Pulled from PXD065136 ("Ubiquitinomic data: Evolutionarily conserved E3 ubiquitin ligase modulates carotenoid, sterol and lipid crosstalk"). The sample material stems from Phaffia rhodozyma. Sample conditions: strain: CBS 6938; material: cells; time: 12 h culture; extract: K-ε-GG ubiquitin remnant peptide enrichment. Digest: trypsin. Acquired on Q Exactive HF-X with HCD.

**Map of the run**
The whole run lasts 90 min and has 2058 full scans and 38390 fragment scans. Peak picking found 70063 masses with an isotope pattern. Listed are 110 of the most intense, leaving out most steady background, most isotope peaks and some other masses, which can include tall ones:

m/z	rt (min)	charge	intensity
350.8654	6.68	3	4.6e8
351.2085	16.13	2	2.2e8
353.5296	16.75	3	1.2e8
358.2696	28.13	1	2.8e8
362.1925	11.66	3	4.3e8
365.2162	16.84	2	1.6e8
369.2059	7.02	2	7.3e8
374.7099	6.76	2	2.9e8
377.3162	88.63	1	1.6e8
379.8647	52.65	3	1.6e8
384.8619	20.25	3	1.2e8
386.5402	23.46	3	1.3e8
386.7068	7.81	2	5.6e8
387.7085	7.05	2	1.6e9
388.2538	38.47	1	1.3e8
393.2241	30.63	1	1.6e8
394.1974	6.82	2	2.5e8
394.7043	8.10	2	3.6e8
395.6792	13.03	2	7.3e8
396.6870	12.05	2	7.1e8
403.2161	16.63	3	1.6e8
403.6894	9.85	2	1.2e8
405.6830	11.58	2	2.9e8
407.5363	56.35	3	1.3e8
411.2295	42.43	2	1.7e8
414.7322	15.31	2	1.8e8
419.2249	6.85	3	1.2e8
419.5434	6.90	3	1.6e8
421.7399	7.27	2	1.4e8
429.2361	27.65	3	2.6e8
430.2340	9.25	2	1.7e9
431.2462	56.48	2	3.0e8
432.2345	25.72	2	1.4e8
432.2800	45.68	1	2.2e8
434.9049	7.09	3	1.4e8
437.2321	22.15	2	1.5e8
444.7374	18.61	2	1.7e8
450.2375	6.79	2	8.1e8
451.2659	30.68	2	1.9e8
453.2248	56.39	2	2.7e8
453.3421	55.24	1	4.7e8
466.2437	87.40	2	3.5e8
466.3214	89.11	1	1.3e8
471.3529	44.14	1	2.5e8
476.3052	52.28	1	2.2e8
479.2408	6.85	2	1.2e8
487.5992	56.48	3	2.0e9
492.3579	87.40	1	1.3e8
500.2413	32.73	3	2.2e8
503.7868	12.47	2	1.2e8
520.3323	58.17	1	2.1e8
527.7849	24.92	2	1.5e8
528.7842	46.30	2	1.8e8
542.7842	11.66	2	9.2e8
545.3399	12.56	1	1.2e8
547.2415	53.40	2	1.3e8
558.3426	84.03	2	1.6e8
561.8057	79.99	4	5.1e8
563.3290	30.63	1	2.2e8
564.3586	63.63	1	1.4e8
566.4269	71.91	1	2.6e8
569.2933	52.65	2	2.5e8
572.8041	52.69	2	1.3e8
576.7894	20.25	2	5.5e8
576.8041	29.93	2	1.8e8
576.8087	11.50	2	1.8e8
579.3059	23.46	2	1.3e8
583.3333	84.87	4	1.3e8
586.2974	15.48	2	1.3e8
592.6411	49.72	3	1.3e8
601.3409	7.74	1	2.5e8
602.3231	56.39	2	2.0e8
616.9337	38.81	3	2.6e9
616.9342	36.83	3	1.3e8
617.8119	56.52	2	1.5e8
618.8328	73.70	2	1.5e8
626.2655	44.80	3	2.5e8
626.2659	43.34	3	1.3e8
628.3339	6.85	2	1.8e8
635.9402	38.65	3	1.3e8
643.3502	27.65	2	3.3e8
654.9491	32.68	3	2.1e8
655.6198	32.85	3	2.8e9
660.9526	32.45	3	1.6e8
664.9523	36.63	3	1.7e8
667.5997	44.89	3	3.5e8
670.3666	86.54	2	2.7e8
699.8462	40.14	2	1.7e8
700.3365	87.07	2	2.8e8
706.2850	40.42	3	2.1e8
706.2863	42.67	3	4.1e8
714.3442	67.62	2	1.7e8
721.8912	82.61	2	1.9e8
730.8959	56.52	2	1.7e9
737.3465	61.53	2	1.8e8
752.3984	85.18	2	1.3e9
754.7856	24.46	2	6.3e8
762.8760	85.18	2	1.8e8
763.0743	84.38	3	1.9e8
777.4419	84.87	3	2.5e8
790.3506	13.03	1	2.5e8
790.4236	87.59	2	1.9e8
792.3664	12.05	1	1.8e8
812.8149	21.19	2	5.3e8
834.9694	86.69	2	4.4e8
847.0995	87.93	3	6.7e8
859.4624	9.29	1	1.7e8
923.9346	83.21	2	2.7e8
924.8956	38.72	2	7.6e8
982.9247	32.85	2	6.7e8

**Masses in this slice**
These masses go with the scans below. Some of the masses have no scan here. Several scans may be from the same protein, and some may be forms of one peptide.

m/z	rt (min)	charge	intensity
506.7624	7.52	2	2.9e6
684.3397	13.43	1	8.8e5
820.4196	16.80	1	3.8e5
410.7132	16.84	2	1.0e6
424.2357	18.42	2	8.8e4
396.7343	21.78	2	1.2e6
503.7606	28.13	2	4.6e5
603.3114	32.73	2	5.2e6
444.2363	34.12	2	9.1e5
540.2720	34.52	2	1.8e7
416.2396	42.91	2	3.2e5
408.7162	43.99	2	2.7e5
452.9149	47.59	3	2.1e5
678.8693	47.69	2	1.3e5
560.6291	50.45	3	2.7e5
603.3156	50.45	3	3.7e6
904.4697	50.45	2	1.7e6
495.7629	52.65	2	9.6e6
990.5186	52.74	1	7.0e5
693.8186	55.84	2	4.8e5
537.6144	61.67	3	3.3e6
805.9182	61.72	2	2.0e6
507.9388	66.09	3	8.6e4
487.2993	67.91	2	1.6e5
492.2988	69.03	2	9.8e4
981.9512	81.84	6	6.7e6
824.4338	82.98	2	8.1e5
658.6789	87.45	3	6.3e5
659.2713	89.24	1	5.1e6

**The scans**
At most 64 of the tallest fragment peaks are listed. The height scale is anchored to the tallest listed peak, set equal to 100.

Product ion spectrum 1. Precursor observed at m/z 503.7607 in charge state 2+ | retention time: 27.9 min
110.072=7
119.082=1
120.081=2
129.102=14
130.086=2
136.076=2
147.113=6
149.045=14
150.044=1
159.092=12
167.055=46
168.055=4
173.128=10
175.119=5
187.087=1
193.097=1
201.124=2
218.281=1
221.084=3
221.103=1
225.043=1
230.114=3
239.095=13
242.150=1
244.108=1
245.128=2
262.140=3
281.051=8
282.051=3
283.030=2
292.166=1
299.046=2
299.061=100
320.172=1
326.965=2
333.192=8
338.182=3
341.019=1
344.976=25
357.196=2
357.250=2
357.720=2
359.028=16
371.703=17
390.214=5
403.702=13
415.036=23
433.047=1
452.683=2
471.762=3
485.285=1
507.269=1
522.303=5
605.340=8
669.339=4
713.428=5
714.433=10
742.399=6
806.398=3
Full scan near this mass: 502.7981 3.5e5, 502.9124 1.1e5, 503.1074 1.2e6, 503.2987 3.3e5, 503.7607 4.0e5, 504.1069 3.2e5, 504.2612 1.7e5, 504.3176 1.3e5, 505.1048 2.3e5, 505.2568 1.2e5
Fragment annotation: 175.12 y1 +R; 522.30 y4 +SLF; 669.34 y5 +M(+15.99); 806.40 y6 +H; 403.70 y6 2+; 201.12 b2 +TV; 338.18 b3 +H; 605.34 y5-CH4SO; 742.40 y6-CH4SO; 371.70 y6-CH4SO 2+; 320.17 b3-H2O; 173.13 a2; 471.76 p-CH4SO 2+; 110.07 imm(H); 120.08 imm(F)
Candidate sequences: {"TVHM(+15.99)SLFR": "probable"}
Protein: Molecular chaperones GRP170/SIL1, HSP70 superfamily (A0A0F7SXJ8, Phaffia rhodozyma)

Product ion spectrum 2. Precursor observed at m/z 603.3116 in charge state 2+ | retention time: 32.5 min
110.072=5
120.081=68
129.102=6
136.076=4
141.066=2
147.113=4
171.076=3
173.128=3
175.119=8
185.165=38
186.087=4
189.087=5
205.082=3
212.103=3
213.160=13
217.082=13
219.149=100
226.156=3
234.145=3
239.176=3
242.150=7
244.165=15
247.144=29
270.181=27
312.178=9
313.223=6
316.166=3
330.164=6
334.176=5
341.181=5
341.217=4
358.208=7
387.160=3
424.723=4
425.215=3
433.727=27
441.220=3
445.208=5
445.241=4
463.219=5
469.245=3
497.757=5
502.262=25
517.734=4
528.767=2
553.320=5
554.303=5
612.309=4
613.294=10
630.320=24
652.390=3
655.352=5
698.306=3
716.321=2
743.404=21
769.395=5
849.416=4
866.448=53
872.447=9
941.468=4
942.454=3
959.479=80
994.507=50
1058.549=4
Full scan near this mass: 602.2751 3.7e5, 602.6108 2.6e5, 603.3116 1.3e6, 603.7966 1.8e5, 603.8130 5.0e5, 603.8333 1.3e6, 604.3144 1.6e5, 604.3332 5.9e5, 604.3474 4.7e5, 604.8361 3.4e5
Fragment annotation: 147.11 y1 +K; 244.17 y2 +P; 358.21 y3 +N; 445.24 y4 +S; 502.26 y5 +G; 630.32 y6 +Q; 743.40 y7 +I; 872.45 y8 +E; 959.48 y9 +S; 1058.55 y10 +V; 247.14 b2 +FV; 334.18 b3 +S; 463.22 b4 +E; 129.10 y1-H2O; 226.16 y2-H2O; 341.18 y3-NH3; 612.31 y6-H2O; 613.29 y6-NH3; 941.47 y9-H2O; 942.45 y9-NH3; 316.17 b3-H2O; 445.21 b4-H2O; 219.15 a2; 186.09 QG internal; 189.09 SE-CO internal; 212.10 NP internal; 217.08 SE internal; 242.15 IQ internal; 330.16 SEI internal; 387.16 QGSN internal; 120.08 imm(F)
Candidate sequences: {"FVSEIQGSNPK": "confident"}
Protein: Malate dehydrogenase (A0A0F7STL3, Phaffia rhodozyma)

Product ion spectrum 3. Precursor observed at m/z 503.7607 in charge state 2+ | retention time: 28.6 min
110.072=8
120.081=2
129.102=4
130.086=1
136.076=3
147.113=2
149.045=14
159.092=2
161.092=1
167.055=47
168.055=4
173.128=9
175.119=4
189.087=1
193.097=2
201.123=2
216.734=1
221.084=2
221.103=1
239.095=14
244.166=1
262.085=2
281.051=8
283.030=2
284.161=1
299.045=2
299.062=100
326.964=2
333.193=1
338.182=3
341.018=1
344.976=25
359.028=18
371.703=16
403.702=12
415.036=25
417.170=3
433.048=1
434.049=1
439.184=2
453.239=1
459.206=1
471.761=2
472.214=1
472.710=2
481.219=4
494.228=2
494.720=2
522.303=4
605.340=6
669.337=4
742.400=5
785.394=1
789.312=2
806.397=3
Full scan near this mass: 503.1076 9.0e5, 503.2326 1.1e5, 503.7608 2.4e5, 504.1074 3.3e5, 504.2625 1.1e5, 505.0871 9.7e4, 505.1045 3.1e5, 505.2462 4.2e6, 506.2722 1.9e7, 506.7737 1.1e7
The same precursor as scan 1. Recurring here: that scan's b2, b3, y1, y4, y5, y6 and y6 2+.
Fragment annotation: 175.12 y1 +R; 522.30 y4 +SLF; 669.34 y5 +M(+15.99); 806.40 y6 +H; 403.70 y6 2+; 453.24 y7 2+ +V; 201.12 b2 +TV; 338.18 b3 +H; 605.34 y5-CH4SO; 742.40 y6-CH4SO; 371.70 y6-CH4SO 2+; 173.13 a2; 471.76 p-CH4SO 2+; 110.07 imm(H); 120.08 imm(F)
Candidate sequences: {"TVHM(+15.99)SLFR": "probable"}
Protein: Molecular chaperones GRP170/SIL1, HSP70 superfamily (A0A0F7SXJ8, Phaffia rhodozyma)

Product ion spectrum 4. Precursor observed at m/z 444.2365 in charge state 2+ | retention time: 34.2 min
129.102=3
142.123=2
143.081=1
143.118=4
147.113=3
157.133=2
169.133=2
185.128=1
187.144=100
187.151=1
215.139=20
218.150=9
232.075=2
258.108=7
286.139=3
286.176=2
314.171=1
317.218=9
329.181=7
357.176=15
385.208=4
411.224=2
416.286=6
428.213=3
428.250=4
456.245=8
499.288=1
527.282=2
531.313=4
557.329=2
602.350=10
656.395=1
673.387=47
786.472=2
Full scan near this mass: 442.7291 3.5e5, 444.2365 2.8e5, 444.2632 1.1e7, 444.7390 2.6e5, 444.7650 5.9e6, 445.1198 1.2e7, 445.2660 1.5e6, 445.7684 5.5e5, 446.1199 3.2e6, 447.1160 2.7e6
Fragment annotation: 147.11 y1 +K; 218.15 y2 +A; 557.33 y5 +PEL; 656.40 y6 +V; 232.08 b2 +AC(+57.02); 129.10 y1-H2O
Candidate sequences: {"AC(+57.02)VPELAK": "probable"}
Protein: Malate dehydrogenase (A0A0F7STL3, Phaffia rhodozyma)
Further peaks fit a co-eluting peptide: TLAADVVAK/2 at m/z 444.26, with 215.14 b2; 286.18 b3; 317.22 y3; 416.29 y4; 531.31 y5; 602.35 y6; 673.39 y7; 786.47 y8

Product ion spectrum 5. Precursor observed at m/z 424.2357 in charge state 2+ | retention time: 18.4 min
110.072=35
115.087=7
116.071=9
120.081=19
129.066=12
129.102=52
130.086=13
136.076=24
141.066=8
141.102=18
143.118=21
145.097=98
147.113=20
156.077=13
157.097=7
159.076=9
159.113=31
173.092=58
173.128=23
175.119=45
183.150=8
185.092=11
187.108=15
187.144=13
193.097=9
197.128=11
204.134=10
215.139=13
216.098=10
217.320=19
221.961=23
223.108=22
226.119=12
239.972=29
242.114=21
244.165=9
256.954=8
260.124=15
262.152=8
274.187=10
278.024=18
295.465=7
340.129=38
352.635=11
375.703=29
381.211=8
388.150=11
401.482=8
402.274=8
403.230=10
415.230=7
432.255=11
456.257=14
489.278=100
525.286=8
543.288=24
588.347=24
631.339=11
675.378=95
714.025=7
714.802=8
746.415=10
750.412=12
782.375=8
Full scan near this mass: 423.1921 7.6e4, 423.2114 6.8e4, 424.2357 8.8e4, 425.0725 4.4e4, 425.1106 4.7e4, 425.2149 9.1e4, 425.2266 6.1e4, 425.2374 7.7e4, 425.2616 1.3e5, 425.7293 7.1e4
Fragment annotation: 175.12 y1 +R; 432.26 y4 +GSL; 489.28 y5 +G; 588.35 y6 +V; 675.38 y7 +S; 746.42 y8 +A; 173.09 b2 +TA; 260.12 b3 +S; 242.11 b3-H2O; 145.10 a2; 415.23 p-H2O 2+
Candidate sequences: {"TASVGGSLR": "confident"}
Protein: Uncharacterized protein (A0A0F7SK90, Phaffia rhodozyma)

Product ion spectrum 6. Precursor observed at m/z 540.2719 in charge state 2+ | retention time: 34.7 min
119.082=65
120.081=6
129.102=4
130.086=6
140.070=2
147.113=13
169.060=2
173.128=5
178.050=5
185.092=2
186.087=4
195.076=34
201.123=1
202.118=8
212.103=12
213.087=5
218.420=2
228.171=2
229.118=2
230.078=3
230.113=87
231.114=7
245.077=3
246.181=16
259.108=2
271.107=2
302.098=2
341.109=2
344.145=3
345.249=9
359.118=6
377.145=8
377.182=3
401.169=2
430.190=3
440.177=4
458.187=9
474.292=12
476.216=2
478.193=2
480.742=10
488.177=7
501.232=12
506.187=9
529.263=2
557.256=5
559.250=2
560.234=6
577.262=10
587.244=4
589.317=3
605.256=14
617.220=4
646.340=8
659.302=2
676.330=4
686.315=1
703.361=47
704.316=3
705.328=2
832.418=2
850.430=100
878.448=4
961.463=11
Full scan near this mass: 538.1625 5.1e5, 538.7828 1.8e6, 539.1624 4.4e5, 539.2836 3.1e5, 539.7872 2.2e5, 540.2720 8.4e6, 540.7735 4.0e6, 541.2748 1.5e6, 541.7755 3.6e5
Fragment annotation: 147.11 y1 +K; 246.18 y2 +V; 345.25 y3 +V; 474.29 y4 +E; 589.32 y5 +D; 646.34 y6 +G; 703.36 y7 +G; 850.43 y8 +F; 230.11 b2 +TQ; 377.18 b3 +F; 129.10 y1-H2O; 130.09 y1-NH3; 228.17 y2-H2O; 832.42 y8-H2O; 961.46 y9-NH3; 480.74 y9-H2O 2+; 212.10 b2-H2O; 213.09 b2-NH3; 202.12 a2; 201.12 EV-CO internal; 229.12 EV internal; 230.08 GGD internal; 245.08 DE internal; 302.10 GDE internal; 344.15 DEV internal; 359.12 GGDE internal; 377.15 FGGD internal; 401.17 GDEV internal; 120.08 imm(F)
Candidate sequences: {"TQFGGDEVVK": "confident"}
Protein: Malate dehydrogenase (A0A0F7STL3, Phaffia rhodozyma)

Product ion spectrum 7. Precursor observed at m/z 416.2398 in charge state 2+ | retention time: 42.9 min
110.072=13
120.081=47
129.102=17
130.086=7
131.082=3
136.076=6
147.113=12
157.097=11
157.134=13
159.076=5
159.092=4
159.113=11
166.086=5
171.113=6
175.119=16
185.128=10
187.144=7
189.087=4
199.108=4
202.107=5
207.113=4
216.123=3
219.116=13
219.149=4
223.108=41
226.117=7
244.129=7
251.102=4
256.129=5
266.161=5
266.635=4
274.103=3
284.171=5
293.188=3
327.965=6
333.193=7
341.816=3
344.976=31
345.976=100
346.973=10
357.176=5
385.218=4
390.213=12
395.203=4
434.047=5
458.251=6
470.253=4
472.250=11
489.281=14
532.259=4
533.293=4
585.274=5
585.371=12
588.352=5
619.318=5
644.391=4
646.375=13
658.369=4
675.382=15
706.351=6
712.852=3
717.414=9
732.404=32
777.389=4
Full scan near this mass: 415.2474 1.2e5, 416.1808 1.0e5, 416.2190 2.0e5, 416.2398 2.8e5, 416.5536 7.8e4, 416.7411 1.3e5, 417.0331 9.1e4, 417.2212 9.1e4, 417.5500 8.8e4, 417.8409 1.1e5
Fragment annotation: 147.11 y1 +K; 333.19 y2 +W; 390.21 y3 +G; 489.28 y4 +V; 588.35 y5 +V; 675.38 y6 +S; 732.40 y7 +G; 157.10 b2 +VG; 244.13 b3 +S; 130.09 y1-NH3; 226.12 b3-H2O; 129.10 a2; 159.09 imm(W)
Candidate sequences: {"VGSVVGWK": "confident"}
Protein: Molecular chaperones GRP170/SIL1, HSP70 superfamily (A0A0F7SXJ8, Phaffia rhodozyma)

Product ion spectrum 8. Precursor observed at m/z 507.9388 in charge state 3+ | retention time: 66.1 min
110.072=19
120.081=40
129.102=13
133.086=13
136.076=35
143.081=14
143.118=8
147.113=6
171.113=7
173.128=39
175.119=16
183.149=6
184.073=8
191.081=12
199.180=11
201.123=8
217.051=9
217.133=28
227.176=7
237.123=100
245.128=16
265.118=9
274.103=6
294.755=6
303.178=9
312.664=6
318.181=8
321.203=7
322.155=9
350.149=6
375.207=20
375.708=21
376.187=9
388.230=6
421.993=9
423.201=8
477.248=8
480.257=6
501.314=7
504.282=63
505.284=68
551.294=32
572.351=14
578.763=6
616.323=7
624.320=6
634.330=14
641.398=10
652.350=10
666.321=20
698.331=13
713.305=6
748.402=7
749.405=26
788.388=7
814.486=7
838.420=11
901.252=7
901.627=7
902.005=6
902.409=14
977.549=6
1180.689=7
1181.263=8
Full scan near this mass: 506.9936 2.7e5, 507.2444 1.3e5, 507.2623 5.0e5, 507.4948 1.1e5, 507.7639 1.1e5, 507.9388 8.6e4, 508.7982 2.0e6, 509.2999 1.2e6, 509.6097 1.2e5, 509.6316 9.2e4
Fragment annotation: 175.12 y1 +R; 388.23 y3 +VN; 501.31 y4 +L; 572.35 y5 +A; 814.49 y6 +K(+114.04); 977.55 y7 +Y; 201.12 b2 +SI; 173.13 a2; 136.08 imm(Y)
Candidate sequences: {"SISGEAYK(+114.04)ALVNR": "probable"}
Protein: Malate dehydrogenase (A0A0F7STL3, Phaffia rhodozyma)

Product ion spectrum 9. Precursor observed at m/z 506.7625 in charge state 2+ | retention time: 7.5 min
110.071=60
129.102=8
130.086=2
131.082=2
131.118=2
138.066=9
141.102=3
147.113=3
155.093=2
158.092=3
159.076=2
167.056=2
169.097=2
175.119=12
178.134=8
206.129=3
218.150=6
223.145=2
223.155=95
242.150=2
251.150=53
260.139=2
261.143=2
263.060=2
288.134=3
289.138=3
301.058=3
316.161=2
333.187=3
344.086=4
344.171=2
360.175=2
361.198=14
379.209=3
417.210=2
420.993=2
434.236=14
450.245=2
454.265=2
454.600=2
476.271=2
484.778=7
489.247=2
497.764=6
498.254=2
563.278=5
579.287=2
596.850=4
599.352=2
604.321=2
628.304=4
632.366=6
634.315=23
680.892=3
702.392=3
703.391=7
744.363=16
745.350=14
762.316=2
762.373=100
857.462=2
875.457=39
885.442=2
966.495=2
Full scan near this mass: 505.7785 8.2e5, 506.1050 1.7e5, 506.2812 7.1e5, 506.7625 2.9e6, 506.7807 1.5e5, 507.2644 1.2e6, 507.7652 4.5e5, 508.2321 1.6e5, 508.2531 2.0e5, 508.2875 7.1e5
Fragment annotation: 175.12 y1 +R; 333.19 y3 +GT; 434.24 y4 +T; 563.28 y5 +E; 634.32 y6 +A; 762.37 y7 +Q; 875.46 y8 +I; 251.15 b2 +HI; 379.21 b3 +Q; 450.25 b4 +A; 579.29 b5 +E; 158.09 y1-NH3; 316.16 y3-NH3; 417.21 y4-NH3; 744.36 y7-H2O; 745.35 y7-NH3; 361.20 b3-H2O; 360.18 b7-H2O 2+; 223.16 a2; 131.08 TG-CO internal; 159.08 TG internal; 242.15 IQ internal; 110.07 imm(H)
Candidate sequences: {"HIQAETGTR": "confident"}
Protein: Predicted RNA-binding protein, contains KH domains (A0A0F7SUE3, Phaffia rhodozyma)

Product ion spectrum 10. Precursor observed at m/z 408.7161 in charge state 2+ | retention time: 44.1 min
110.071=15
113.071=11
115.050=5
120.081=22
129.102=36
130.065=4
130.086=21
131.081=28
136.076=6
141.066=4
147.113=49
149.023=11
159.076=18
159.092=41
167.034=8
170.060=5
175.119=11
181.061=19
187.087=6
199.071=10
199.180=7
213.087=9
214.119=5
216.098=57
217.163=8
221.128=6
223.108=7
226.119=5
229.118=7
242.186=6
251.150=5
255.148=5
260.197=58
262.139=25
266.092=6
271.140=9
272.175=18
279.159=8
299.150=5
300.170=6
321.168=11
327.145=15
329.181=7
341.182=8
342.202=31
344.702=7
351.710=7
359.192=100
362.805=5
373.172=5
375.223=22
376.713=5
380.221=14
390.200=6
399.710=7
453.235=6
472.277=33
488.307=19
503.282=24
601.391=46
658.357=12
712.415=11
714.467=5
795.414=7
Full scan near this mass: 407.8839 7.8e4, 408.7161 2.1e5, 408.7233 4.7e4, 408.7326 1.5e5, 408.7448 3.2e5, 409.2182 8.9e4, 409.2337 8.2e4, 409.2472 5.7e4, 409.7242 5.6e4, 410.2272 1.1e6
Fragment annotation: 147.11 y1 +K; 262.14 y2 +D; 359.19 y3 +P; 472.28 y4 +L; 658.36 y5 +W; 159.08 b2 +GT; 129.10 y1-H2O; 130.09 y1-NH3; 341.18 y3-H2O; 321.17 y5-NH3 2+; 141.07 b2-H2O; 327.15 b3-H2O; 131.08 a2; 399.71 p-H2O 2+; 159.09 imm(W)
Candidate sequences: {"GTWLPDK": "probable"}
Protein: Predicted RNA-binding protein, contains KH domains (A0A0F7SUE3, Phaffia rhodozyma)

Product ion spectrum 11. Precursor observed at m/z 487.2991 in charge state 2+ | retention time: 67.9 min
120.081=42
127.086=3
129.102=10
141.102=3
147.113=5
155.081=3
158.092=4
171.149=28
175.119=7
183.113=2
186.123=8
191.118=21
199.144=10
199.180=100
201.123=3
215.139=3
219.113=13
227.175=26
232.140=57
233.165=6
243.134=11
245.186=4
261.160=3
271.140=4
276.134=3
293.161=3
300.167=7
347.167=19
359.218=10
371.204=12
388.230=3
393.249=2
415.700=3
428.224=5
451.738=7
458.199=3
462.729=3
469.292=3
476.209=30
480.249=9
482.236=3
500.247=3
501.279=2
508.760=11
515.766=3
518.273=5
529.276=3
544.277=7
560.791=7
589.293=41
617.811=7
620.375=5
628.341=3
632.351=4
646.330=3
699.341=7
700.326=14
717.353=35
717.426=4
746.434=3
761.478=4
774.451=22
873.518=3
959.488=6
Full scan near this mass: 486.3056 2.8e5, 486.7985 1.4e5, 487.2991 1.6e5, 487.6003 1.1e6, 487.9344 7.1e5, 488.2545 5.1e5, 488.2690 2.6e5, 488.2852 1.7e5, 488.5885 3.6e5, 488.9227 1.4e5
Fragment annotation: 147.11 y1 +K; 393.25 y3 +FV; 620.38 y6 +GGL; 717.43 y7 +P; 359.22 y7 2+; 774.45 y8 +G; 873.52 y9 +V; 199.14 b2 +VV; 129.10 y1-H2O; 171.15 a2; 120.08 imm(F)
Candidate sequences: {"VVGPGGLFVK at M+1": "probable"}
Protein: Predicted RNA-binding protein, contains KH domains (A0A0F7SUE3, Phaffia rhodozyma)

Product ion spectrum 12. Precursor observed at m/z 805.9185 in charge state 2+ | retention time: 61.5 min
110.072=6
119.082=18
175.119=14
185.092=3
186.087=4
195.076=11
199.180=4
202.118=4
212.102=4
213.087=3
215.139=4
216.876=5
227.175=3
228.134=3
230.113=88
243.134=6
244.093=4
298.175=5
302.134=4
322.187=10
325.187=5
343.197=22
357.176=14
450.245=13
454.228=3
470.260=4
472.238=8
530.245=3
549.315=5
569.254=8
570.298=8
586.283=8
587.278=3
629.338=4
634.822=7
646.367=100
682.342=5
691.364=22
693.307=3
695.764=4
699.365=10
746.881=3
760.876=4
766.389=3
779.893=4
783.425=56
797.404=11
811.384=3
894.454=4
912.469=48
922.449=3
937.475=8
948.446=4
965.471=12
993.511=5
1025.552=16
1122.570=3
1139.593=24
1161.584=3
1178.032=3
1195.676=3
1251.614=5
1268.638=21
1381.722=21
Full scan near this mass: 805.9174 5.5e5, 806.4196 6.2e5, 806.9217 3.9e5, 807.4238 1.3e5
Fragment annotation: 175.12 y1 +R; 322.19 y2 +F; 450.25 y3 +Q; 549.32 y4 +V; 646.37 y5 +P; 783.43 y6 +H; 912.47 y7 +E; 1025.55 y8 +I; 1139.59 y9 +N; 570.30 y9 2+; 1268.64 y10 +E; 634.82 y10 2+; 1381.72 y11 +L; 691.36 y11 2+; 230.11 b2 +TQ; 343.20 b3 +L; 472.24 b4 +E; 586.28 b5 +N; 699.37 b6 +I; 965.47 b8 +EH; 1161.58 b10 +PV; 629.34 y5-NH3; 894.45 y7-H2O; 1122.57 y9-NH3; 1251.61 y10-NH3; 746.88 y12-NH3 2+; 212.10 b2-H2O; 213.09 b2-NH3; 325.19 b3-H2O; 454.23 b4-H2O; 569.25 b5-NH3; 682.34 b6-NH3; 811.38 b7-NH3; 948.45 b8-NH3; 202.12 a2; 937.48 a8; 797.40 p-NH3 2+; 215.14 LE-CO internal; 228.13 NI internal; 243.13 LE internal; 244.09 EN internal; 357.18 LEN internal; 470.26 LENI internal; 110.07 imm(H)
Candidate sequences: {"TQLENIEHPVQFR": "confident"}
Protein: Molecular chaperones GRP170/SIL1, HSP70 superfamily (A0A0F7SXJ8, Phaffia rhodozyma)

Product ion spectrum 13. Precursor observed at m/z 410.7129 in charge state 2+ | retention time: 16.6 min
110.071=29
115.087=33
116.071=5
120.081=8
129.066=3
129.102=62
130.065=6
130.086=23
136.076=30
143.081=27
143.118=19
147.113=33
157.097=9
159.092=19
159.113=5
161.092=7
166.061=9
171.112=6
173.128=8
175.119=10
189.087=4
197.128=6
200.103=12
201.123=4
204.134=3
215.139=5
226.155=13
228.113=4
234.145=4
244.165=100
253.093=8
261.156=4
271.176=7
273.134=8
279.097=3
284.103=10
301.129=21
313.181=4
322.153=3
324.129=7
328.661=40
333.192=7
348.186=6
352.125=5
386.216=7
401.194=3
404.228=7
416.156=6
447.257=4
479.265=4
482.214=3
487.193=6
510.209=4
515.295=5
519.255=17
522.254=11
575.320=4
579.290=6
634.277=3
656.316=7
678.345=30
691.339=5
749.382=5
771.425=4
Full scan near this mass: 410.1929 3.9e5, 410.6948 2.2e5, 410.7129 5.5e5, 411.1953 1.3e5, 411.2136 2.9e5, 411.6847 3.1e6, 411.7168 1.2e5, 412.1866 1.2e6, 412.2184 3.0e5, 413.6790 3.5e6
Fragment annotation: 147.11 y1 +K; 244.17 y2 +P; 522.25 y4 +YD; 678.35 y6 +GV; 749.38 y7 +A; 143.08 b2 +AA; 200.10 b3 +G; 129.10 y1-H2O; 130.09 y1-NH3; 226.16 y2-H2O; 115.09 a2; 136.08 imm(Y)
Candidate sequences: {"AAGVYDPK": "confident"}
Protein: Malate dehydrogenase (A0A0F7STL3, Phaffia rhodozyma)

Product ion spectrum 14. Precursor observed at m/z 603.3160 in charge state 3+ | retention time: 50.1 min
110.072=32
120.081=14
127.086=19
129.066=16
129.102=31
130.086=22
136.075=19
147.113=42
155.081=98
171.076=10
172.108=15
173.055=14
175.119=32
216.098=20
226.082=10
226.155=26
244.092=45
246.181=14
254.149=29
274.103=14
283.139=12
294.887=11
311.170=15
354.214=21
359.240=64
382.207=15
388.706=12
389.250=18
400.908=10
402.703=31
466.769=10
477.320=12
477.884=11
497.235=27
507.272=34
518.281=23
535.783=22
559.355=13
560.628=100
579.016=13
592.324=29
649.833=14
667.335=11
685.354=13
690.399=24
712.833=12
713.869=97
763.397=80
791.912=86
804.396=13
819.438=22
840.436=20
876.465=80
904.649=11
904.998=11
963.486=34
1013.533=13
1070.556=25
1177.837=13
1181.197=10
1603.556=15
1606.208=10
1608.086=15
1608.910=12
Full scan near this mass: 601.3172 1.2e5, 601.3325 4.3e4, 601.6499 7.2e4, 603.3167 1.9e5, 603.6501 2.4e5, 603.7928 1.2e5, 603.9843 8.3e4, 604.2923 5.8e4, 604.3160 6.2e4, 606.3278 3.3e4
Fragment annotation: 147.11 y1 +K; 246.18 y2 +V; 763.40 y7; 876.47 y8 +I; 1013.53 y9 +H; 507.27 y9 2+; 1070.56 y10 +G; 535.78 y10 2+; 592.32 y11 2+ +I; 649.83 y12 2+ +D; 685.35 y13 2+ +A; 713.87 y14 2+ +G; 791.91 y16 2+ +GV; 840.44 y17 2+ +P; 560.63 y17 3+; 129.07 b2 +GA; 283.14 b4 +PG; 382.21 b5 +V; 129.10 y1-H2O; 130.09 y1-NH3; 354.21 a5; 244.09 GAD internal; 254.15 PGV internal; 311.17 PGVG internal; 497.24 PGVGAD internal; 110.07 imm(H)
Candidate sequences: {"GAPGVGADIGHINTNSTVK": "confident"}
Protein: Malate dehydrogenase (A0A0F7STL3, Phaffia rhodozyma)

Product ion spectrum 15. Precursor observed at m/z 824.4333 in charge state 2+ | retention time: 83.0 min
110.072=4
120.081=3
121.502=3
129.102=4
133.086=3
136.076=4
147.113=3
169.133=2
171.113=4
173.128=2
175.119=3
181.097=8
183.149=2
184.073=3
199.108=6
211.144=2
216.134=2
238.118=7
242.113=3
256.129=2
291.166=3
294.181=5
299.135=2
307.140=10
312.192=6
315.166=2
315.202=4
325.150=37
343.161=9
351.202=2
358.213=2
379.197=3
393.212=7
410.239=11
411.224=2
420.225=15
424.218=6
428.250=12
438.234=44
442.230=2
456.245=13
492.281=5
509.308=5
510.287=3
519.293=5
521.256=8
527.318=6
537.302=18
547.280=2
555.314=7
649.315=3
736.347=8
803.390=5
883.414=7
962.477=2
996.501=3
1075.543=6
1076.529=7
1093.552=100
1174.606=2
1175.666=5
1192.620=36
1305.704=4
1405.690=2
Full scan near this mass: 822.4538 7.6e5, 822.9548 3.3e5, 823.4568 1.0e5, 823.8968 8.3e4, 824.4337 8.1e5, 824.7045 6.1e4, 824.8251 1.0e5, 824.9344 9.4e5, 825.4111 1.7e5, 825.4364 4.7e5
Fragment annotation: 147.11 y1 +K; 291.17 y3 +GS; 521.26 y5 +TE; 649.32 y6 +Q; 736.35 y7 +S; 883.41 y8 +F; 996.50 y9 +L; 1093.55 y10 +P; 547.28 y10 2+; 1192.62 y11 +V; 1305.70 y12 +I; 242.11 b3 +SGP; 343.16 b4 +T; 456.25 b5 +I; 555.31 b6 +V; 129.10 y1-H2O; 216.13 y2-H2O; 1075.54 y10-H2O; 1076.53 y10-NH3; 1174.61 y11-H2O; 325.15 b4-H2O; 438.23 b5-H2O; 537.30 b6-H2O; 315.17 a4; 428.25 a5; 527.32 a6; 171.11 PT-CO internal; 181.10 PT-H2O internal; 183.15 PL-CO internal; 199.11 PT internal; 211.14 PL internal; 238.12 GPT-H2O internal; 256.13 GPT internal; 294.18 PTI-H2O internal; 312.19 PTI internal; 358.21 PLF internal; 120.08 imm(F)
Candidate sequences: {"SGPTIVPLFSQTEGSK": "confident"}
Protein: Malate dehydrogenase (A0A0F7STL3, Phaffia rhodozyma)

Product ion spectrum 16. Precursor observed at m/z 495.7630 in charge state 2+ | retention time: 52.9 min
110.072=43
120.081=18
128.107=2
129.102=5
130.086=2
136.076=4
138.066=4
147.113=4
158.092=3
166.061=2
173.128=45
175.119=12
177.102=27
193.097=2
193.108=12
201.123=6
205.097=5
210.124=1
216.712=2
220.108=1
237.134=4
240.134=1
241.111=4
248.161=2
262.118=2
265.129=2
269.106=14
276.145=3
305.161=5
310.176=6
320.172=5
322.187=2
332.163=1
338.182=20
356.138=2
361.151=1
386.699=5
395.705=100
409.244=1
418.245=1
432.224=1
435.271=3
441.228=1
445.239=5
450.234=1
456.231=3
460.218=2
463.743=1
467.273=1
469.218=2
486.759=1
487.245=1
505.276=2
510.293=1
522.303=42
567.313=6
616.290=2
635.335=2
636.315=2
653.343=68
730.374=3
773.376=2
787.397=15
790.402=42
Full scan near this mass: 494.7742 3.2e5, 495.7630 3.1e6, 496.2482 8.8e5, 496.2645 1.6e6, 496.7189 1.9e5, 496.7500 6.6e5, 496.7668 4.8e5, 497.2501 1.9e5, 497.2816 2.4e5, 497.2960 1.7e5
Against scan 1, this peptide measures about 16.00 Da lighter. Recurring here: scan 1's b2, b3, y1 and y4. Moved by the same mass, divided by the ion's charge: scan 1's y5 to 653.34, y6 to 790.40, y6 2+ to 395.71.
Fragment annotation: 175.12 y1 +R; 322.19 y2 +F; 435.27 y3 +L; 522.30 y4 +S; 653.34 y5 +M; 790.40 y6 +H; 395.71 y6 2+; 445.24 y7 2+ +V; 201.12 b2 +TV; 338.18 b3 +H; 469.22 b4 +M; 158.09 y1-NH3; 305.16 y2-NH3; 418.25 y3-NH3; 505.28 y4-NH3; 635.34 y5-H2O; 636.32 y5-NH3; 773.38 y6-NH3; 386.70 y6-H2O 2+; 320.17 b3-H2O; 173.13 a2; 441.23 a4; 486.76 p-H2O 2+; 487.25 p-NH3 2+; 237.13 VH internal; 241.11 HM-CO internal; 269.11 HM internal; 332.16 MSL internal; 356.14 HMS internal; 110.07 imm(H); 120.08 imm(F)
Candidate sequences: {"TVHMSLFR": "confident"}
Protein: Molecular chaperones GRP170/SIL1, HSP70 superfamily (A0A0F7SXJ8, Phaffia rhodozyma)

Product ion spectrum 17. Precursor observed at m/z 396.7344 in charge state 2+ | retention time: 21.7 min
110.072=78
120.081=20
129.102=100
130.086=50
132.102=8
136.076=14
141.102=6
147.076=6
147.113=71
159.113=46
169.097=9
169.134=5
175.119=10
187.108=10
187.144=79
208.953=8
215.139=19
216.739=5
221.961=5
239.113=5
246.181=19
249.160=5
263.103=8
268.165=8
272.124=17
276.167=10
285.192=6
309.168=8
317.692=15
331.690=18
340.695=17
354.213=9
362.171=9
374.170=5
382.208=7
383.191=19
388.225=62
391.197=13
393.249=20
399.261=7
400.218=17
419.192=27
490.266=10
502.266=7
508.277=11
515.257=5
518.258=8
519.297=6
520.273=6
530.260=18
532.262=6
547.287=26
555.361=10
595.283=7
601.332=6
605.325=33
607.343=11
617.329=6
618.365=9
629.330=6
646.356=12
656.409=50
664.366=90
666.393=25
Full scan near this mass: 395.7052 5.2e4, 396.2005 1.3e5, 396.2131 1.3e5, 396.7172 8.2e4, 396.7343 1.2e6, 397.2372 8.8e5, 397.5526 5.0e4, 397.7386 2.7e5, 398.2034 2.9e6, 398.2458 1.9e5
Fragment annotation: 147.11 y1 +K; 246.18 y2 +V; 393.25 y3 +F; 508.28 y4 +D; 607.34 y5 +V; 664.37 y6 +G; 285.19 b3 +KGV; 400.22 b4 +D; 547.29 b5 +F; 646.36 b6 +V; 129.10 y1-H2O; 130.09 y1-NH3; 490.27 y4-H2O; 169.10 b2-NH3; 268.17 b3-NH3; 382.21 b4-H2O; 383.19 b4-NH3; 530.26 b5-NH3; 629.33 b6-NH3; 618.37 a6; 388.23 p-NH3 2+; 272.12 GVD internal; 362.17 VDF internal; 419.19 GVDF internal; 120.08 imm(F)
Candidate sequences: {"KGVDFVK": "confident"}
Protein: Malate dehydrogenase (A0A0F7STL3, Phaffia rhodozyma)

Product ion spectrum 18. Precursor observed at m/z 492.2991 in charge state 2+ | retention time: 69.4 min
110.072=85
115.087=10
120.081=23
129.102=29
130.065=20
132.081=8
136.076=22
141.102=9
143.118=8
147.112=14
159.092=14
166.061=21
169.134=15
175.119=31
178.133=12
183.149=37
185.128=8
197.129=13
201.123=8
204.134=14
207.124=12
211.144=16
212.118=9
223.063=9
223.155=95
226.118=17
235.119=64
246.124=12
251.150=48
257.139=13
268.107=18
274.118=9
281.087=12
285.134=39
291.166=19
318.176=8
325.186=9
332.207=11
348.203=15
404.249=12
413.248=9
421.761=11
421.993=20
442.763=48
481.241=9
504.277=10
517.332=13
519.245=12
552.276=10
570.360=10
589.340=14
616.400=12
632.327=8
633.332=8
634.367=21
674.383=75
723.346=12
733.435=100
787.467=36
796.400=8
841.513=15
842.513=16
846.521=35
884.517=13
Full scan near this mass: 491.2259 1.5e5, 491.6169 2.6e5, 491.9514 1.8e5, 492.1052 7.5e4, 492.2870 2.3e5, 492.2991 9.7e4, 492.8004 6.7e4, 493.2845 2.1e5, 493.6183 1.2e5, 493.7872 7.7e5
Fragment annotation: 175.12 y1 +R; 504.28 y4 +ESL; 674.38 y6 +GL; 787.47 y7 +I; 884.52 y8 +P; 442.76 y8 2+; 197.13 b2 +VP; 169.13 a2
Candidate sequences: {"VPIGLESLR": "likely"}
Protein: Predicted RNA-binding protein, contains KH domains (A0A0F7SUE3, Phaffia rhodozyma), if the peptide is right
Further peaks fit a co-eluting peptide: FHPHLPQVLLSGK/3 at m/z 491.62, with 147.11 y1; 204.13 y2; 285.13 b2; 291.17 y3; 404.25 y4; 517.33 y5; 519.25 b4; 616.40 y6; 632.33 b5; 841.51 y8

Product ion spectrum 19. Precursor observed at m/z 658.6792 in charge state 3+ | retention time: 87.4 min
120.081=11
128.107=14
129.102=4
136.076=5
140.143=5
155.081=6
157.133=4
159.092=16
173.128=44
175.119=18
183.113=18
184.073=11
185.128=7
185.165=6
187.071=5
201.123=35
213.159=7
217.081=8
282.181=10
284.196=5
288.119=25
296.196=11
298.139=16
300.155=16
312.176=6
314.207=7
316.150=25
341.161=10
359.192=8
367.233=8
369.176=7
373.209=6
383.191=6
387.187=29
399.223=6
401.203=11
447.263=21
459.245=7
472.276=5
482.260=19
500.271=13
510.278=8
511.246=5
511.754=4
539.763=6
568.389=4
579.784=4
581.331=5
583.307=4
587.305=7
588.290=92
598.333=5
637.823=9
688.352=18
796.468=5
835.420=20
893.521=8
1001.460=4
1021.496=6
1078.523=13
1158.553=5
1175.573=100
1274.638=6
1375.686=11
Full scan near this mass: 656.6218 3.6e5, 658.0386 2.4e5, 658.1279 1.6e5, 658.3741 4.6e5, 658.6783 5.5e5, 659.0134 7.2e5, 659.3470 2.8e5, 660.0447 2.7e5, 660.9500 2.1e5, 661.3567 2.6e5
Fragment annotation: 175.12 y1 +R; 312.18 y2 +H; 459.25 y3 +F; 587.31 y4 +Q; 688.35 y5 +T; 835.42 y6 +F; 1021.50 y7 +W; 1078.52 y8 +G; 539.76 y8 2+; 1175.57 y9 +P; 588.29 y9 2+; 1274.64 y10 +V; 637.82 y10 2+; 1375.69 y11 +T; 201.12 b2 +VT; 316.15 b3 +D; 387.19 b4 +A; 500.27 b5 +I; 1158.55 y9-NH3; 183.11 b2-H2O; 298.14 b3-H2O; 369.18 b4-H2O; 482.26 b5-H2O; 581.33 b6-H2O; 173.13 a2; 359.19 a4; 472.28 a5; 155.08 PG internal; 157.13 AI-CO internal; 185.13 AI internal; 185.17 IV-CO internal; 187.07 DA internal; 213.16 IV internal; 217.08 TD internal; 284.20 AIV internal; 288.12 TDA internal; 296.20 IVT-H2O internal; 300.16 DAI internal; 314.21 IVT internal; 341.16 PGW internal; 399.22 DAIV internal; 401.20 TDAI internal; 120.08 imm(F); 159.09 imm(W)
Candidate sequences: {"VTDAIVTVPGWFTQFHR": "confident"}
Protein: Molecular chaperones GRP170/SIL1, HSP70 superfamily (A0A0F7SXJ8, Phaffia rhodozyma)

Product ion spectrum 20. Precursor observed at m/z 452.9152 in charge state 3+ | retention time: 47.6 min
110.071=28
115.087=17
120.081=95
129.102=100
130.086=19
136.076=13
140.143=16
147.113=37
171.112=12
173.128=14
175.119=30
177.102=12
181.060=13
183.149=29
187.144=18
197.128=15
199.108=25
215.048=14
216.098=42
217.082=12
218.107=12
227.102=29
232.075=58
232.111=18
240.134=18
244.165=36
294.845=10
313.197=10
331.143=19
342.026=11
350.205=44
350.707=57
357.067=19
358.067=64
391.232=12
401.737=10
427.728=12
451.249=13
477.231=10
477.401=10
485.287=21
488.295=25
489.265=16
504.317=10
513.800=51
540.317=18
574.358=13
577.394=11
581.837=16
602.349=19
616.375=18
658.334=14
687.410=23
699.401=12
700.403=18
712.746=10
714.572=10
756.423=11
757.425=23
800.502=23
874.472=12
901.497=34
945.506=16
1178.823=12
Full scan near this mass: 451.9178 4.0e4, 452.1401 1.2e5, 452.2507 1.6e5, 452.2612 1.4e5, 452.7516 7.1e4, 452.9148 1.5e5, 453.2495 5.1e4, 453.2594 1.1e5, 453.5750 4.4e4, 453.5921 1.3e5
Against scan 4, this peptide measures about 469.27 Da heavier. The peaks in common include that scan's b2 and y1. Moved by the same mass: that scan's y2 to 687.41 (y5 here).
Fragment annotation: 147.11 y1 +K; 616.38 y4 +K(+114.04)NI; 687.41 y5 +A; 800.50 y6 +L; 513.80 y8 2+ +PE; 232.08 b2 +AC(+57.02); 331.14 b3 +V; 129.10 y1-H2O; 130.09 y1-NH3
Candidate sequences: {"AC(+57.02)VPELAK(+114.04)NIK": "confident"}
Protein: Malate dehydrogenase (A0A0F7STL3, Phaffia rhodozyma)

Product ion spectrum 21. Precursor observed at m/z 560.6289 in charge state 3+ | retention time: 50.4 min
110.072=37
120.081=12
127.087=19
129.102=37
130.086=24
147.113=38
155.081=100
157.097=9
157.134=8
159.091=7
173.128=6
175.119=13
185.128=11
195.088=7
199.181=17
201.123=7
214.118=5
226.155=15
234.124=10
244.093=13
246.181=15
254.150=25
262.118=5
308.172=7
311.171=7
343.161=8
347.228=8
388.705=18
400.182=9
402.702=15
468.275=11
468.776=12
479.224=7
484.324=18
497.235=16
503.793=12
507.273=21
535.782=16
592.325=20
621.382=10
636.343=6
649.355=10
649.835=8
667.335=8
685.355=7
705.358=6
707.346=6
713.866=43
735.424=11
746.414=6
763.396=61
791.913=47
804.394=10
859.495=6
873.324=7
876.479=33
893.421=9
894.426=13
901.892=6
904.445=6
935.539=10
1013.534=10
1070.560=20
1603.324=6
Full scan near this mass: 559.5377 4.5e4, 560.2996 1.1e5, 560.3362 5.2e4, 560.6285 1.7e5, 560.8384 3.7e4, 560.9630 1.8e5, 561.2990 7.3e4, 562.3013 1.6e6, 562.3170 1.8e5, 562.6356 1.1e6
Relative to scan 14, this peptide measures about 128.06 Da lighter. The two peak together, so the shorter may have broken off the longer in the ion source. The peaks in common include scan 14's y9 2+, y10, y10 2+, y11 2+, y12 2+, y13 2+, y14 2+ and y16 2+. Shifted by that mass: scan 14's b4 to 155.08 (b2 here), b5 to 254.15 (b3 here).
Fragment annotation: 147.11 y1 +K; 246.18 y2 +V; 347.23 y3 +T; 649.36 y6 +TNS; 763.40 y7 +N; 876.48 y8 +I; 1013.53 y9 +H; 507.27 y9 2+; 1070.56 y10 +G; 535.78 y10 2+; 592.33 y11 2+ +I; 649.84 y12 2+ +D; 685.36 y13 2+ +A; 713.87 y14 2+ +G; 791.91 y16 2+ +GV; 155.08 b2 +PG; 254.15 b3 +V; 311.17 b4 +G; 497.24 b6 +AD; 667.34 b8 +IG; 804.39 b9 +H; 402.70 b9 2+; 129.10 y1-H2O; 130.09 y1-NH3; 705.36 y14-NH3 2+; 479.22 b6-H2O; 127.09 a2; 226.16 a3; 157.10 GV internal; 173.13 TV-CO internal; 195.09 GH internal; 201.12 TV internal; 214.12 GVG internal; 244.09 GAD internal; 308.17 IGH internal; 343.16 VGAD internal; 110.07 imm(H)
Candidate sequences: {"PGVGADIGHINTNSTVK": "confident"}
Protein: Malate dehydrogenase (A0A0F7STL3, Phaffia rhodozyma)

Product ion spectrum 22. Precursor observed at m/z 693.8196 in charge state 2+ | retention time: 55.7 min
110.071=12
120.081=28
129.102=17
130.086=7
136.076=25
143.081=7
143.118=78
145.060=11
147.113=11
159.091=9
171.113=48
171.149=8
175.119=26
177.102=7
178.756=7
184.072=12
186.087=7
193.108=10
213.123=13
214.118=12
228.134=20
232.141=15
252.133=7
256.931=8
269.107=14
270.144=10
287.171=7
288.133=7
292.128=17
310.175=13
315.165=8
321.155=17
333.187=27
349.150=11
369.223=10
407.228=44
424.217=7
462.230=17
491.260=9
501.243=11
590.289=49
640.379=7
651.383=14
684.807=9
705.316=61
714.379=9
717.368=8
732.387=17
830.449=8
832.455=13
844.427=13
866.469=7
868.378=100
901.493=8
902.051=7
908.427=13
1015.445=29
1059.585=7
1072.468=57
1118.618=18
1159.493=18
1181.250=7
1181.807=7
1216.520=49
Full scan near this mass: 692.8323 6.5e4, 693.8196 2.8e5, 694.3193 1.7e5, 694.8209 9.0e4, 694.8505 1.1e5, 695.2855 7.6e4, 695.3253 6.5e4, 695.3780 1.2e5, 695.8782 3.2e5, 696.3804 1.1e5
Fragment annotation: 175.12 y1 +R; 232.14 y2 +G; 333.19 y3 +T; 462.23 y4 +E; 590.29 y5 +Q; 705.32 y6 +D; 868.38 y7 +Y; 1015.45 y8 +F; 1072.47 y9 +G; 1159.49 y10 +S; 1216.52 y11 +G; 171.11 b2 +GL; 228.13 b3 +G; 315.17 b4 +S; 501.24 b6-H2O; 143.12 a2; 287.17 a4; 684.81 p-H2O 2+; 145.06 GS internal; 292.13 SGF internal; 349.15 GSGF internal; 120.08 imm(F); 136.08 imm(Y)
Candidate sequences: {"GLGSGFYDQETGR": "confident"}
Protein: Predicted RNA-binding protein, contains KH domains (A0A0F7SUE3, Phaffia rhodozyma)

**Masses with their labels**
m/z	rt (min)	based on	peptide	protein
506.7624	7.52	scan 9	HIQAETGTR	Predicted RNA-binding protein, contains KH domains (A0A0F7SUE3)
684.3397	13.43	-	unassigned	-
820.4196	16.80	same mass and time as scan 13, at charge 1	AAGVYDPK	Malate dehydrogenase (A0A0F7STL3)
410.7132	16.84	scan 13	AAGVYDPK	Malate dehydrogenase (A0A0F7STL3)
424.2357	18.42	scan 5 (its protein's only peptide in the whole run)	TASVGGSLR	Uncharacterized protein (A0A0F7SK90) (rests on one peptide)
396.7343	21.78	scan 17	KGVDFVK	Malate dehydrogenase (A0A0F7STL3)
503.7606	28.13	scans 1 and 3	TVHM(+15.99)SLFR	Molecular chaperones GRP170/SIL1, HSP70 superfamily (A0A0F7SXJ8)
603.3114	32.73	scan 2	FVSEIQGSNPK	Malate dehydrogenase (A0A0F7STL3)
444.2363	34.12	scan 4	AC(+57.02)VPELAK	Malate dehydrogenase (A0A0F7STL3)
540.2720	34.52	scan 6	TQFGGDEVVK	Malate dehydrogenase (A0A0F7STL3)
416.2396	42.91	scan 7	VGSVVGWK	Molecular chaperones GRP170/SIL1, HSP70 superfamily (A0A0F7SXJ8)
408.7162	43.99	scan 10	GTWLPDK	Predicted RNA-binding protein, contains KH domains (A0A0F7SUE3)
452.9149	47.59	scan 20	AC(+57.02)VPELAK(+114.04)NIK	Malate dehydrogenase (A0A0F7STL3)
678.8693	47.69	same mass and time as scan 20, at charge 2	AC(+57.02)VPELAK(+114.04)NIK	Malate dehydrogenase (A0A0F7STL3)
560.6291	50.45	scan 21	PGVGADIGHINTNSTVK	Malate dehydrogenase (A0A0F7STL3)
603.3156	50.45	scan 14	GAPGVGADIGHINTNSTVK	Malate dehydrogenase (A0A0F7STL3)
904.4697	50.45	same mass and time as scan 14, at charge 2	GAPGVGADIGHINTNSTVK	Malate dehydrogenase (A0A0F7STL3)
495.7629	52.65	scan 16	TVHMSLFR	Molecular chaperones GRP170/SIL1, HSP70 superfamily (A0A0F7SXJ8)
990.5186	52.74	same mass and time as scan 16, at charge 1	TVHMSLFR	Molecular chaperones GRP170/SIL1, HSP70 superfamily (A0A0F7SXJ8)
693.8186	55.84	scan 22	GLGSGFYDQETGR	Predicted RNA-binding protein, contains KH domains (A0A0F7SUE3)
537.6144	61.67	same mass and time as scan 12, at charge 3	TQLENIEHPVQFR	Molecular chaperones GRP170/SIL1, HSP70 superfamily (A0A0F7SXJ8)
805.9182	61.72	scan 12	TQLENIEHPVQFR	Molecular chaperones GRP170/SIL1, HSP70 superfamily (A0A0F7SXJ8)
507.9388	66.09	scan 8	SISGEAYK(+114.04)ALVNR	Malate dehydrogenase (A0A0F7STL3)
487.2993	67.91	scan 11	VVGPGGLFVK at M+1	Predicted RNA-binding protein, contains KH domains (A0A0F7SUE3)
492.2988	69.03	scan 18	VPIGLESLR (uncertain)	Predicted RNA-binding protein, contains KH domains (A0A0F7SUE3), if the peptide is right
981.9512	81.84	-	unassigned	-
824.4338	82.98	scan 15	SGPTIVPLFSQTEGSK	Malate dehydrogenase (A0A0F7STL3)
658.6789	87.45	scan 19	VTDAIVTVPGWFTQFHR	Molecular chaperones GRP170/SIL1, HSP70 superfamily (A0A0F7SXJ8)
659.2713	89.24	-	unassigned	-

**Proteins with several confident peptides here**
- Scans 1, 3, 7, 12, 16 and 19: 4 peptides of Molecular chaperones GRP170/SIL1, HSP70 superfamily (A0A0F7SXJ8, Phaffia rhodozyma). These scans cover residues 57-64, 154-170, 460-467 and 712-724 of its 888 residues.
- Scans 2, 4, 6, 8, 13, 14, 15, 17, 20 and 21: 10 peptides of Malate dehydrogenase (A0A0F7STL3, Phaffia rhodozyma). These scans cover residues 57-75, 153-160, 176-186, 197-235 and 317-334 of its 336 residues.
- Scans 9, 10, 11 and 22: 4 peptides of Predicted RNA-binding protein, contains KH domains (A0A0F7SUE3, Phaffia rhodozyma). These scans cover residues 98-104, 222-240 and 245-257 of its 456 residues. Scan 18 may belong here too.